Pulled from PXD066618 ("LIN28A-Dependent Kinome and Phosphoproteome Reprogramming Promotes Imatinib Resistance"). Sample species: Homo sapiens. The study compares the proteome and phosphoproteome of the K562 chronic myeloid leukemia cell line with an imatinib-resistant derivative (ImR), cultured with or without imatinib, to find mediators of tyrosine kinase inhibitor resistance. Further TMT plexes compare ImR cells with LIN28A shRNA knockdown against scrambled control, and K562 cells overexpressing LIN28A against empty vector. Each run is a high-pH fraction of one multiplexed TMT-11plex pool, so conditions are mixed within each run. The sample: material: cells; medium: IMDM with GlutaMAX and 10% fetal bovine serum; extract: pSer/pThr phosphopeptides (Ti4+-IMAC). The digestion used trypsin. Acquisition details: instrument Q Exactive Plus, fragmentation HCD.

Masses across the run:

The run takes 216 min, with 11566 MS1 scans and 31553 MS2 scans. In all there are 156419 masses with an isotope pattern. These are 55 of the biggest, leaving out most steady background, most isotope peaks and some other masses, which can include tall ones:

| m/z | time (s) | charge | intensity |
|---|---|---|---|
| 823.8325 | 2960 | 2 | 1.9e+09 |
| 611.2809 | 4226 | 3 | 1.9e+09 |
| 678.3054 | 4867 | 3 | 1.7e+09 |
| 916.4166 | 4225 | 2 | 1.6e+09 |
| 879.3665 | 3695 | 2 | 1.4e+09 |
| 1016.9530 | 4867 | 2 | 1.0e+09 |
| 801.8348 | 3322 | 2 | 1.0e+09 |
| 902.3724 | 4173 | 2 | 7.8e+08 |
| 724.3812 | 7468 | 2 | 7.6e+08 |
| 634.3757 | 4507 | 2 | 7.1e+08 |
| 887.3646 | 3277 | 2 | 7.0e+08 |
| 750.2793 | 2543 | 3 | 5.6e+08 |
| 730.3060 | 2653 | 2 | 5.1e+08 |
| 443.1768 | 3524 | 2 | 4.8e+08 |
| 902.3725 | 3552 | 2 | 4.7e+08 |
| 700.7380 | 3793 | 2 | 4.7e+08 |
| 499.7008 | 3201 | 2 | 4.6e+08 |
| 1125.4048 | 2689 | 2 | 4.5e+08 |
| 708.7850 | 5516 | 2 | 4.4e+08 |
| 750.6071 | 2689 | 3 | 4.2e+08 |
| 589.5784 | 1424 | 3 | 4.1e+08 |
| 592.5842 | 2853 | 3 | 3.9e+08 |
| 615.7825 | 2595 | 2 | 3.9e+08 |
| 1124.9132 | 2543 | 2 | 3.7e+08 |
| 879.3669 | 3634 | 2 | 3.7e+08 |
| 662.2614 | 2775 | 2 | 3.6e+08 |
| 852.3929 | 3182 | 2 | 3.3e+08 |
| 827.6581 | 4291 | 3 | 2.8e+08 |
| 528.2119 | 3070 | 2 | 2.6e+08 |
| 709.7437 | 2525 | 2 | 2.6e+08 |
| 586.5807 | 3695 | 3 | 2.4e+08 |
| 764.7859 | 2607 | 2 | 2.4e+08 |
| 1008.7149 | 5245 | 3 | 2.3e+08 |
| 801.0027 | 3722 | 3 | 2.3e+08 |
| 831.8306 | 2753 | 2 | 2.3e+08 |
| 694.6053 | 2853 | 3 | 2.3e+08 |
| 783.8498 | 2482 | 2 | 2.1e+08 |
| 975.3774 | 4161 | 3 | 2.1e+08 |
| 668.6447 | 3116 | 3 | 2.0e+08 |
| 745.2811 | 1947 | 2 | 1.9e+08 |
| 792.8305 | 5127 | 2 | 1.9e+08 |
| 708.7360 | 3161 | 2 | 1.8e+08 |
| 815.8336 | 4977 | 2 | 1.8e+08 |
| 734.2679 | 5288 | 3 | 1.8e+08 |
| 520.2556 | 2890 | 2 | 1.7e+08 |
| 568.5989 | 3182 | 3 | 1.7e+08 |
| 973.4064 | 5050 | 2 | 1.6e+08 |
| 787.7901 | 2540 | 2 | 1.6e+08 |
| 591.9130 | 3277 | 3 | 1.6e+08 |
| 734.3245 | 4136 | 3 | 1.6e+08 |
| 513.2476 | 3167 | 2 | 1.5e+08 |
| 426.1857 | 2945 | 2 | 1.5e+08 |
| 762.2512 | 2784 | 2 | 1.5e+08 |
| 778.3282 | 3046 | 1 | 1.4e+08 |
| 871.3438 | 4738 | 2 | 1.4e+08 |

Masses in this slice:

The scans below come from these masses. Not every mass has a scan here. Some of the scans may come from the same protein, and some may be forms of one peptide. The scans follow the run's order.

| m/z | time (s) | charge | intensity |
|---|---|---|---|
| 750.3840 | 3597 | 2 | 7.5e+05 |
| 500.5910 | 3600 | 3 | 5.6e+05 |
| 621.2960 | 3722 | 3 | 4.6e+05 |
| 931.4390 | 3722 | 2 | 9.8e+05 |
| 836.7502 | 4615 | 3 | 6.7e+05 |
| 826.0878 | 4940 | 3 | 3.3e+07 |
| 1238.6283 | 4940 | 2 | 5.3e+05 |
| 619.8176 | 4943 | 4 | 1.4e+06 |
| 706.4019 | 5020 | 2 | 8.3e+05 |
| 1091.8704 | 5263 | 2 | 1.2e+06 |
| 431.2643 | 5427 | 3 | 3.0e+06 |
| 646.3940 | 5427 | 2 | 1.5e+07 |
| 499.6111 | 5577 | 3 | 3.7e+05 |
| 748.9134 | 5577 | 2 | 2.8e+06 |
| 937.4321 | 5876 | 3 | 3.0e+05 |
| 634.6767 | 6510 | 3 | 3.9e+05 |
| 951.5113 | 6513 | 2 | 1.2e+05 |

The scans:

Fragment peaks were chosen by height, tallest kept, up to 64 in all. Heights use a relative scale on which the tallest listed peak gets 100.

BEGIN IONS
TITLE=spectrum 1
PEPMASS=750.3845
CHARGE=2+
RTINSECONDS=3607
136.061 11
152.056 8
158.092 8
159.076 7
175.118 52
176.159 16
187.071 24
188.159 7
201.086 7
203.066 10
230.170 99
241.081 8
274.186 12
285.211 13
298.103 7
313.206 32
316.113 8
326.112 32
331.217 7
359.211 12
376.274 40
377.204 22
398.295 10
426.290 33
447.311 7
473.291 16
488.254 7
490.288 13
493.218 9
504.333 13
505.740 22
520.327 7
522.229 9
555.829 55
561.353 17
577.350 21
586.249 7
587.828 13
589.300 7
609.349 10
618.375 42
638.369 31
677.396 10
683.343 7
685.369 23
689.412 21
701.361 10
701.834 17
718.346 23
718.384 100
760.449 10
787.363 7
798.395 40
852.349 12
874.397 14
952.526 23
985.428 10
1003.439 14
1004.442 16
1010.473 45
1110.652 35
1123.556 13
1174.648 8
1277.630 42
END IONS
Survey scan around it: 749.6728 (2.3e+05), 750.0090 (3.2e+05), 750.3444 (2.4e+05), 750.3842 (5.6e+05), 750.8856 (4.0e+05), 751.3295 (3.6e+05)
Sequence: [TMT6plex]-M[Oxidation]LPDK[TMT6plex]DC[Trioxidation]R
Estimated confidence: fairly confident
Protein: Cofilin-1 (CFL1, P23528)
Assignments: precursor-CH4SO^2 = 718.384, tag ion = 230.170, y(1) = 175.118, y(6) = 1010.473, y(4) = 798.395, b(6)-CH4SO = 1110.652, b(2)-CH4SO = 426.290, y(2) = 326.112, b(4)-CH4SO = 638.369, int(PDK[TMT6plex]D) = 685.369, y(6)^2 = 505.740, b(1) = 377.204, b(6)^2 = 587.828, b(2) = 490.288, y(7) = 1123.556, y(1)-NH3 = 158.092, b(6) = 1174.648

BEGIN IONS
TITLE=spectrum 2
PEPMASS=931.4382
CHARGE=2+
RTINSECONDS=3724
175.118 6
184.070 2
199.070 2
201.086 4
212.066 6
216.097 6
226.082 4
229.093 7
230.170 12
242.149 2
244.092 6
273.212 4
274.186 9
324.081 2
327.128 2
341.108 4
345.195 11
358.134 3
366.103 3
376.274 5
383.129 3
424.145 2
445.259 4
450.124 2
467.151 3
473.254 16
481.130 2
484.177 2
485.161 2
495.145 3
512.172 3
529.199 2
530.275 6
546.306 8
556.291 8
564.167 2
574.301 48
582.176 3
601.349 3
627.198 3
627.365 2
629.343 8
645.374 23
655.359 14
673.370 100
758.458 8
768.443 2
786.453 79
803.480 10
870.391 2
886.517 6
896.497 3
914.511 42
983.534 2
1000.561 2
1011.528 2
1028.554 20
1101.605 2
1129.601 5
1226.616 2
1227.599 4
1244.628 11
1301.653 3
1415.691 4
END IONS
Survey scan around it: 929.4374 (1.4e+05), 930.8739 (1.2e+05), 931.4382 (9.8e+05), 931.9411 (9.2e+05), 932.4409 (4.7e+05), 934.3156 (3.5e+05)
Sequence: [TMT6plex]-DQTVIQNTDGNNNEA
Estimated confidence: confident
Protein: Serotransferrin (TF, Q29443, Bos taurus), a common contaminant
Assignments: b(4) = 673.370, b(5) = 786.453, b(3) = 574.301, b(6) = 914.511, a(4) = 645.374, b(7) = 1028.554, b(2) = 473.254, b(4)-H2O = 655.359, tag ion = 230.170, b(9) = 1244.628, b(1) = 345.195, a(3) = 546.306, b(3)-H2O = 556.291, a(5) = 758.458, int(NN) = 229.093, a(6) = 886.517, int(NE) = 244.092, int(NT) = 216.097, b(8) = 1129.601, a(2) = 445.259, y(2)-H2O = 201.086, int(NE-H2O) = 226.082, b(11) = 1415.691, b(9)-NH3 = 1227.599, int(NNE) = 358.134, b(10) = 1301.653, b(6)-H2O = 896.497, b(7)-NH3 = 1011.528, int(IQ) = 242.149, a(7) = 1000.561, b(5)-H2O = 768.443, a(8) = 1101.605, b(9)-H2O = 1226.616

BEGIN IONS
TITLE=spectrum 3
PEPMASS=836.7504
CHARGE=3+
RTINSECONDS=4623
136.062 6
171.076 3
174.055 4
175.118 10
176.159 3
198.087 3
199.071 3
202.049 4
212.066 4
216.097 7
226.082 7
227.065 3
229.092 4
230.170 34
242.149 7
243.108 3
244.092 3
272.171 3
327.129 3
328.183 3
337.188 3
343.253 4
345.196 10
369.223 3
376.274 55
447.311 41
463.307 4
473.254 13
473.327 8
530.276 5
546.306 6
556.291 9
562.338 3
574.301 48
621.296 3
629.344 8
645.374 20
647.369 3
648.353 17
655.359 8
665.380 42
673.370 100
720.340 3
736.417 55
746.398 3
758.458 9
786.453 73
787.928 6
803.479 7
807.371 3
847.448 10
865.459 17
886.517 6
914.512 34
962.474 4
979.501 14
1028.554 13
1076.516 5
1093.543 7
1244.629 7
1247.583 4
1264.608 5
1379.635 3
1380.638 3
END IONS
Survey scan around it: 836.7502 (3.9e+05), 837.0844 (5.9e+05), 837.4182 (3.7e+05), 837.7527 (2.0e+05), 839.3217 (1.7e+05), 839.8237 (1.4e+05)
Relative to scan 2, the neutral mass is about 646.37 Da heavier. Shared peaks include scan 2's b(1), b(2), b(3), b(4), b(5), b(6), b(7) and b(9).
Sequence: [TMT6plex]-DQTVIQNTDGNNNEAW[Dioxidation]AK[TMT6plex]
Estimated confidence: fairly confident
Protein: Serotransferrin (TF, Q29443, Bos taurus), a common contaminant
Assignments: b(4) = 673.370, b(5) = 786.453, y(1) = 376.274, y(4) = 736.417, b(3) = 574.301, y(3) = 665.380, y(2) = 447.311, b(6) = 914.512, tag ion = 230.170, a(4) = 645.374, y(5) = 865.459, y(3)-NH3 = 648.353, y(6) = 979.501, b(2) = 473.254, b(7) = 1028.554, y(5)-H2O = 847.448, b(1) = 345.196, a(5) = 758.458, b(3)-H2O = 556.291, b(4)-H2O = 655.359, int(NE-H2O) = 226.082, b(9) = 1244.629, int(IQ) = 242.149, int(NT) = 216.097, y(7) = 1093.543, a(3) = 546.306, a(6) = 886.517, y(9) = 1264.608, y(7)-NH3 = 1076.516, y(6)-NH3 = 962.474, int(NN) = 229.092, y(9)-NH3 = 1247.583, int(NT-H2O) = 198.087, int(QN) = 243.108, int(NE) = 244.092, y(10) isotope = 1380.638, y(10) = 1379.635, y(3)-H2O = 647.369

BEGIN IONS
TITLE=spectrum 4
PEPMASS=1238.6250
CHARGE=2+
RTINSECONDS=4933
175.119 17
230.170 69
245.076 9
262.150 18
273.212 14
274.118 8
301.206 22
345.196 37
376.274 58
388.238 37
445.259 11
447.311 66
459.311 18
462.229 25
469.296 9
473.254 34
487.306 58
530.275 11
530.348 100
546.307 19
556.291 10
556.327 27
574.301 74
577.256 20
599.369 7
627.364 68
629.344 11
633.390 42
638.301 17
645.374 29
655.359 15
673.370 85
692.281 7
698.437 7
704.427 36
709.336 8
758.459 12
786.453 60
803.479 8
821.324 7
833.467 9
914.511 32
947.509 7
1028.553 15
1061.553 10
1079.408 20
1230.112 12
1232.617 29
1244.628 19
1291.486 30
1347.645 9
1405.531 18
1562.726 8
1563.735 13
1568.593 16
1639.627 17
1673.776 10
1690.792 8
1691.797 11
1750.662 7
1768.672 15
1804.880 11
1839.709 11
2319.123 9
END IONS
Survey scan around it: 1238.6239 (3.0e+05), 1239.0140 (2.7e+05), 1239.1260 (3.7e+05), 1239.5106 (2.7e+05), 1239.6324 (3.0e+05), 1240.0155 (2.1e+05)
Against scan 3, this peptide measures about 31.99 Da lighter. Shared peaks include that scan's b(3), b(4), b(5), b(6), b(7), b(9), y(1) and y(2). Shifted by that mass: scan 3's y(3) to 633.390, y(4) to 704.427, y(5) to 833.467, y(6) to 947.509, y(7) to 1061.553.
Sequence: [TMT6plex]-DQTVIQNTDGNNNEAWAK[TMT6plex]
Estimated confidence: confident
Protein: Serotransferrin (TF, Q29443, Bos taurus), a common contaminant
Assignments: b(4) = 673.370, b(3) = 574.301, tag ion = 230.170, y(2) = 447.311, b(5) = 786.453, y(1) = 376.274, y(3) = 633.390, b(1) = 345.196, y(4) = 704.427, b(2) = 473.254, b(6) = 914.511, y(9) = 1232.617, a(4) = 645.374, b(9) = 1244.628, a(3) = 546.307, b(7) = 1028.553, b(4)-H2O = 655.359, y(12) isotope = 1563.735, a(5) = 758.459, precursor-NH3^2 = 1230.112, y(13) isotope = 1691.797, a(2) = 445.259, y(7) = 1061.553, b(3)-H2O = 556.291, y(13)-NH3 = 1673.776, y(5) = 833.467, y(10) = 1347.645, y(13) = 1690.792, y(12) = 1562.726, y(6) = 947.509

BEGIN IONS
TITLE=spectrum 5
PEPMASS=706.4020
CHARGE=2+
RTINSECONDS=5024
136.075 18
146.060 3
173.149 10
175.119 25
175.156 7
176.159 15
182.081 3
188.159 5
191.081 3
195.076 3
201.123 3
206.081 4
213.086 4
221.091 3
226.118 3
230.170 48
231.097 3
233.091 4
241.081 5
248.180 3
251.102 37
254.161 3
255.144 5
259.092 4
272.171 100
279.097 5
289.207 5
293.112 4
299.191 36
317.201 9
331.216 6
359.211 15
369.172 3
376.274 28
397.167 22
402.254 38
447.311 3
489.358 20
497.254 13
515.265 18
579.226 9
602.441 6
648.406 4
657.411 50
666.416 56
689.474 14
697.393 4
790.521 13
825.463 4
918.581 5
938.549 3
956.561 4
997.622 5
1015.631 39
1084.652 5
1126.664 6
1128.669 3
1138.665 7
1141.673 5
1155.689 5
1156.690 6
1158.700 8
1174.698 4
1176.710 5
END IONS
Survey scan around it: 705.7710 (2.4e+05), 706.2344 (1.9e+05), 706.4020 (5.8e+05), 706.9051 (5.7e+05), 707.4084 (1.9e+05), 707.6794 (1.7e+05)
Sequence: [TMT6plex]-S[Phospho]PQTSILK[TMT6plex]
Estimated confidence: confident
Protein: RING finger protein 214 (RNF214, Q8ND24)
Assignments: precursor-H3PO4^2 = 657.411, tag ion = 230.170, y(7) = 1015.631, y(1) = 376.274, b(1) = 397.167, y(2) = 489.358, y(4) = 689.474, y(5) = 790.521, y(3) = 602.441, y(7)-H2O = 997.622, y(6) = 918.581, precursor-H2O^2 = 697.393, b(6)-H3PO4 = 825.463, b(7)-H3PO4 = 938.549, a(1) = 369.172

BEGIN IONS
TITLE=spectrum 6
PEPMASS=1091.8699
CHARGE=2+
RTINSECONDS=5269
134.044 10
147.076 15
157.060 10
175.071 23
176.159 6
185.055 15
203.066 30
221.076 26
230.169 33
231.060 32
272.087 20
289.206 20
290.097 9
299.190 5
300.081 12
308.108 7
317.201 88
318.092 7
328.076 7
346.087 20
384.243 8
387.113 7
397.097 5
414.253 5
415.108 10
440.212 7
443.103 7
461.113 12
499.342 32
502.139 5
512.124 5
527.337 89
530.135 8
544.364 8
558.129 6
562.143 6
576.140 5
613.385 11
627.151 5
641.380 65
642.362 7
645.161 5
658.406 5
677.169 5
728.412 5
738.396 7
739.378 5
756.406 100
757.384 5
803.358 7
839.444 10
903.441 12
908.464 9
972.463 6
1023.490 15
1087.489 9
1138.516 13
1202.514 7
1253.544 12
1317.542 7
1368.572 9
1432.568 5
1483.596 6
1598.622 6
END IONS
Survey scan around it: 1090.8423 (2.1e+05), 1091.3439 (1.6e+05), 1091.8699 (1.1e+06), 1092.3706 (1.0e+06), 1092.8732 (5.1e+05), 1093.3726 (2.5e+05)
Sequence: [TMT6plex]-SPLNDM[Oxidation]S[Phospho]DDDDDDDSSD
Estimated confidence: confident
Protein: Pleckstrin homology domain-containing family F member 2 (PLEKHF2, Q9H8W4)
Assignments: b(5) = 756.406, b(3) = 527.337, b(1) = 317.201, b(4) = 641.380, tag ion = 230.169, a(3) = 499.342, int(DD) = 231.060, y(2)-H2O = 203.066, y(2) = 221.076, int(SS) = 175.071, int(DDD) = 346.087, a(1) = 289.206, int(SS-CO) = 147.076, int(DDDD) = 461.113, b(6) = 903.441, int(DDS-H2O) = 300.081, a(4) = 613.385, y(1) = 134.044, b(6)-CH4SO = 839.444, int(SS-H2O) = 157.060, y(3)-H2O = 290.097, b(8)-H3PO4 = 1087.489, int(DDS) = 318.092, b(5)-H2O = 738.396, int(PLND) = 440.212, b(10)-H3PO4 = 1317.542, y(3) = 308.108, b(9)-H3PO4 = 1202.514, b(7)-H3PO4 = 972.463, b(2) = 414.253, b(5)-NH3 = 739.378, a(5) = 728.412, b(11)-H3PO4 = 1432.568

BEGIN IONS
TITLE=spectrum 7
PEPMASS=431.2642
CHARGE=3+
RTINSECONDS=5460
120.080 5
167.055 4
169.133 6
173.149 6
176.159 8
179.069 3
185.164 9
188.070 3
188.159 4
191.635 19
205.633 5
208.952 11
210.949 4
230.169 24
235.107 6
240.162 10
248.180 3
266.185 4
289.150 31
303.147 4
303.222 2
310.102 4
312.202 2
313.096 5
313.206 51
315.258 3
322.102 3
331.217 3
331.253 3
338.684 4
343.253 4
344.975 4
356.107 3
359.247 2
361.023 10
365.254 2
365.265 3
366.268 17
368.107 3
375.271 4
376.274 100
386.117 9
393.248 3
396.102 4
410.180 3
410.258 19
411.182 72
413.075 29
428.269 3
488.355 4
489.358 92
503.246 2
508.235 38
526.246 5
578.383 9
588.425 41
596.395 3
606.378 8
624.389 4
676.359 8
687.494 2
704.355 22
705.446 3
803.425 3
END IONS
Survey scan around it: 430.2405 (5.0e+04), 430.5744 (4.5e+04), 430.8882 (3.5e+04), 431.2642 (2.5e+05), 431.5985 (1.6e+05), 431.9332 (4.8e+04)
Sequence: [TMT6plex]-T[Phospho]PPVVIK[TMT6plex]
Estimated confidence: confident
Protein: Synapse-associated protein 1 (SYAP1, Q96A49)
Assignments: y(1) = 376.274, y(2) = 489.358, b(1) = 411.182, y(3) = 588.425, b(2) = 508.235, tag ion = 230.169, b(4) = 704.355, b(2)-H3PO4 = 410.258, a(4) = 676.359, b(4)-H3PO4 = 606.378, b(5)-H3PO4 = 705.446, int(PPVV) = 393.248, b(5) = 803.425, y(1)-NH3 = 359.247, y(4) = 687.494

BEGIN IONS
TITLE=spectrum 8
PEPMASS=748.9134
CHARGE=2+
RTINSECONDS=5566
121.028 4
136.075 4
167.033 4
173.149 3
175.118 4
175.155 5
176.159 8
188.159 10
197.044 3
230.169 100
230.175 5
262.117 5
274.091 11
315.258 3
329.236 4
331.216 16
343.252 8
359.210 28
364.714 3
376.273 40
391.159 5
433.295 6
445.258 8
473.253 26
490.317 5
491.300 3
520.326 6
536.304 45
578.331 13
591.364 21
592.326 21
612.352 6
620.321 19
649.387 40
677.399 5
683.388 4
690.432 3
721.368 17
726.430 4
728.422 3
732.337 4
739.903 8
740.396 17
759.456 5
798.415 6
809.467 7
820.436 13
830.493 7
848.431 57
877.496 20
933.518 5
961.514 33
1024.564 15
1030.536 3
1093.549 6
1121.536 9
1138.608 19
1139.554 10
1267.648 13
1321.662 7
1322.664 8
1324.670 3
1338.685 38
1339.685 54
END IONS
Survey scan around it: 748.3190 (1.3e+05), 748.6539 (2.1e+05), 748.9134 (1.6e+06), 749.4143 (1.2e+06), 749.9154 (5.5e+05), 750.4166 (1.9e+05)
Sequence: [TMT6plex]-ENFEVLC[Carbamidomethyl]K[TMT6plex]
Estimated confidence: confident
Protein: Serotransferrin (TF, Q29443, Bos taurus), a common contaminant
Assignments: tag ion = 230.169, b(5) = 848.431, y(2) = 536.304, y(1) = 376.273, y(3) = 649.387, b(6) = 961.514, b(1) = 359.210, b(2) = 473.253, a(3) = 592.326, y(5) = 877.496, y(7) = 1138.608, b(3) = 620.321, precursor-NH3^2 = 740.396, a(1) = 331.216, y(6) = 1024.564, a(5) = 820.436, b(7) = 1121.536, precursor-H2O^2 = 739.903, a(2) = 445.258, a(7) = 1093.549, int(NFE) = 391.159, a(6) = 933.518, int(NF) = 262.117, b(4)-NH3 = 732.337

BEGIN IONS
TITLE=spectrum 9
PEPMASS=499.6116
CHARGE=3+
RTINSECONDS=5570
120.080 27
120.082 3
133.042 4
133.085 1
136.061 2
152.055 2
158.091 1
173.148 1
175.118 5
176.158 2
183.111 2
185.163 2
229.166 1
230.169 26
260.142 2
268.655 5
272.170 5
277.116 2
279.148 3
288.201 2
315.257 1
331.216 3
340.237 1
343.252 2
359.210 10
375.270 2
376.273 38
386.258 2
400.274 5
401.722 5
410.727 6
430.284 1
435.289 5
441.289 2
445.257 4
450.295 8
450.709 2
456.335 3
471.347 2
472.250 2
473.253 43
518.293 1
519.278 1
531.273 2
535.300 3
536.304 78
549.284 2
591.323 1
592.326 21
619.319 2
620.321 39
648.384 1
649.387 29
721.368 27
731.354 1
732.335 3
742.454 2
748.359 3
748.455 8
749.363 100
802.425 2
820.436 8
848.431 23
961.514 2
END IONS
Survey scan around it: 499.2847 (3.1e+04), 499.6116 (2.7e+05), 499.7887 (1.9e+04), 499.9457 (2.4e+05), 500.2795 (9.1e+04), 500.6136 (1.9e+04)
The same neutral mass as scan 8, in a different charge state and at about the same time. The peaks in common include scan 8's b(1), b(2), b(3), b(5), b(6), y(1), y(2) and y(3).
Sequence: [TMT6plex]-ENFEVLC[Carbamidomethyl]K[TMT6plex]
Estimated confidence: confident
Protein: Serotransferrin (TF, Q29443, Bos taurus), a common contaminant
Assignments: b(4) = 749.363, y(2) = 536.304, b(2) = 473.253, b(3) = 620.321, y(1) = 376.273, y(3) = 649.387, a(4) = 721.368, imm(F) = 120.080, tag ion = 230.169, b(5) = 848.431, a(3) = 592.326, b(1) = 359.210, a(5) = 820.436, y(4) = 748.455, y(2)^2 = 268.655, imm(C(cam)) = 133.042, a(2) = 445.257, a(1) = 331.216, b(4)-NH3 = 732.335, b(6) = 961.514, y(2)-NH3^2 = 260.142, int(FE) = 277.116, y(2)-NH3 = 519.278, y(2)-H2O = 518.293, b(4)-H2O = 731.354

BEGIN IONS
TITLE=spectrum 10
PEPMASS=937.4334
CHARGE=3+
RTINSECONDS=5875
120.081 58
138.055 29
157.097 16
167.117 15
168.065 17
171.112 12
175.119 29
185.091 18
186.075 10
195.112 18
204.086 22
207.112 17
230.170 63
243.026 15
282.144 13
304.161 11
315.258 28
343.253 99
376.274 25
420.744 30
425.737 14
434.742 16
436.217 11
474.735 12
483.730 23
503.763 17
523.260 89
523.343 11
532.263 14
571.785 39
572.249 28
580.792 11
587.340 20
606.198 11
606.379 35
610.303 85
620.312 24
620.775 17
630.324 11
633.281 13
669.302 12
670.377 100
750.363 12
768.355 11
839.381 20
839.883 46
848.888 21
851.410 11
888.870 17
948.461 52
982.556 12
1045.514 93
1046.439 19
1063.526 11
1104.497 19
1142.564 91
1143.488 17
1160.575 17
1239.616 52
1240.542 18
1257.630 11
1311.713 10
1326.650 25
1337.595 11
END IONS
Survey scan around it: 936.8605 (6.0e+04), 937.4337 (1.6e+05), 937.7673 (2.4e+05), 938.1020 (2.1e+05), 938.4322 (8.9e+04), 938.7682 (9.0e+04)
Sequence: [TMT6plex]-IPM[Oxidation]T[Phospho]PTSSFVSPPPPTAS[Phospho]PHSNR
Estimated confidence: confident
Protein: Interferon regulatory factor 2-binding protein 2 (IRF2BP2, Q7Z5L9)
Assignments: b(4)-H3PO4 = 670.377, b(1) = 343.253, y(10)-H3PO4 = 1045.514, y(11)-H3PO4 = 1142.564, y(10)-H3PO4^2 = 523.260, y(5) = 610.303, tag ion = 230.170, imm(F) = 120.081, y(12)-H3PO4 = 1239.616, y(11)-H3PO4^2 = 571.785, y(1) = 175.119, y(10)^2 = 572.249, a(1) = 315.258, y(13)-H3PO4 = 1326.650, y(12)-H3PO4^2 = 620.312, b(3) = 587.340, y(9) = 1046.439, int(PP) = 195.112, y(11) = 1240.542, int(SP) = 185.091, y(10) = 1143.488, y(11)^2 = 620.775, int(SP-CO) = 157.097, int(PP-CO) = 167.117, int(SPP) = 282.144, y(12)^2 = 669.302, y(7)-H3PO4 = 750.363, y(9)-H3PO4^2 = 474.735, y(8)-H3PO4 = 851.410, b(3)-CH4SO = 523.343, y(12) = 1337.595, b(4) = 768.355

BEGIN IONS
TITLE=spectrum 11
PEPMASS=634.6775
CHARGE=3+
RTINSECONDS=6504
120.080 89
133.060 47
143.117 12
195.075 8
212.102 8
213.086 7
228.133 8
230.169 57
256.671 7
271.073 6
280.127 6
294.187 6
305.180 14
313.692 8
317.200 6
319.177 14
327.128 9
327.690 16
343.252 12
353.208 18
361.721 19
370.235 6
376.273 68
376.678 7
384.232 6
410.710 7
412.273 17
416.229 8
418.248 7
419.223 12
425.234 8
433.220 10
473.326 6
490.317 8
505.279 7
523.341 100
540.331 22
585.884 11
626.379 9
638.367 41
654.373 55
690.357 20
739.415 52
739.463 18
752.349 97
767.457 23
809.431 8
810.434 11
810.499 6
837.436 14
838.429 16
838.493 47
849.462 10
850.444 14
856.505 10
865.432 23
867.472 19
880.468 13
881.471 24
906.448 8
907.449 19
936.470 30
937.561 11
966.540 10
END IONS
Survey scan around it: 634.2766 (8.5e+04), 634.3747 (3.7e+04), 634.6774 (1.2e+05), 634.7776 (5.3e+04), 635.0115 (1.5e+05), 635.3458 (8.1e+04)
Sequence: [TMT6plex]-LS[Phospho]QNIAVQTDFK[TMT6plex]
Estimated confidence: confident
Protein: RING finger protein 214 (RNF214, Q8ND24)
Assignments: y(2) = 523.341, b(4) = 752.349, imm(F) = 120.080, y(1) = 376.273, tag ion = 230.169, b(4)-H3PO4 = 654.373, y(4) = 739.415, b(6)-H3PO4 = 838.493, y(3) = 638.367, b(6) = 936.470, b(5) = 865.432, b(5)-H3PO4 = 767.457, b(3)-H3PO4 = 540.331, y(5) = 867.472, b(2)-H3PO4 = 412.273, a(5) = 837.436, y(5)-NH3 = 850.444, b(1) = 343.252, b(7)-H3PO4 = 937.561, y(5)-H2O = 849.462, y(6) = 966.540, int(NI) = 228.133, y(5)-H2O^2 = 425.234

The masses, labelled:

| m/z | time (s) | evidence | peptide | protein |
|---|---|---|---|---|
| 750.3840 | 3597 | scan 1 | [TMT6plex]-M[Oxidation]LPDK[TMT6plex]DC[Trioxidation]R | CFL1 |
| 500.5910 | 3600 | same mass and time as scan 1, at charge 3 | [TMT6plex]-M[Oxidation]LPDK[TMT6plex]DC[Trioxidation]R | CFL1 |
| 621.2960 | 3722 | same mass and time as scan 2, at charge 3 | [TMT6plex]-DQTVIQNTDGNNNEA | TF of Bos taurus, a contaminant |
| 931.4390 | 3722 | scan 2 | [TMT6plex]-DQTVIQNTDGNNNEA | TF of Bos taurus, a contaminant |
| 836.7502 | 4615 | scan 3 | [TMT6plex]-DQTVIQNTDGNNNEAW[Dioxidation]AK[TMT6plex] | TF of Bos taurus, a contaminant |
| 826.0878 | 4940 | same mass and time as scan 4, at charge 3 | [TMT6plex]-DQTVIQNTDGNNNEAWAK[TMT6plex] | TF of Bos taurus, a contaminant |
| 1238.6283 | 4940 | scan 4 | [TMT6plex]-DQTVIQNTDGNNNEAWAK[TMT6plex] | TF of Bos taurus, a contaminant |
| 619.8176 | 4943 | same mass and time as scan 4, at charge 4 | [TMT6plex]-DQTVIQNTDGNNNEAWAK[TMT6plex] | TF of Bos taurus, a contaminant |
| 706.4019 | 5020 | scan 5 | [TMT6plex]-S[Phospho]PQTSILK[TMT6plex] | RNF214 |
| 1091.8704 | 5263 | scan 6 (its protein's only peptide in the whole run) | [TMT6plex]-SPLNDM[Oxidation]S[Phospho]DDDDDDDSSD | PLEKHF2 (rests on one peptide) |
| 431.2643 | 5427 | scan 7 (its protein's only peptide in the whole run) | [TMT6plex]-T[Phospho]PPVVIK[TMT6plex] | SYAP1 (rests on one peptide) |
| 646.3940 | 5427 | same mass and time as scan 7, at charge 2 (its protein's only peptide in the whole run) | [TMT6plex]-T[Phospho]PPVVIK[TMT6plex] | SYAP1 (rests on one peptide) |
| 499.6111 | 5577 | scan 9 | [TMT6plex]-ENFEVLC[Carbamidomethyl]K[TMT6plex] | TF of Bos taurus, a contaminant |
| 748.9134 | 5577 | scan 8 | [TMT6plex]-ENFEVLC[Carbamidomethyl]K[TMT6plex] | TF of Bos taurus, a contaminant |
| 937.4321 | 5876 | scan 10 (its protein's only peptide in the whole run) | [TMT6plex]-IPM[Oxidation]T[Phospho]PTSSFVSPPPPTAS[Phospho]PHSNR | IRF2BP2 (rests on one peptide) |
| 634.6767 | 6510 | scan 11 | [TMT6plex]-LS[Phospho]QNIAVQTDFK[TMT6plex] | RNF214 |
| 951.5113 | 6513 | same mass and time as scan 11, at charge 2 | [TMT6plex]-LS[Phospho]QNIAVQTDFK[TMT6plex] | RNF214 |

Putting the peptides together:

- Scans 2, 3, 4, 8 and 9: 3 peptides of Serotransferrin (TF, Q29443, Bos taurus), a common contaminant. These scans cover residues 561-578 and 583-590 of its 704 residues.
- Scans 5 and 11: 2 peptides of RING finger protein 214 (RNF214, Q8ND24). These scans cover residues 154-161 and 199-210 of its 703 residues.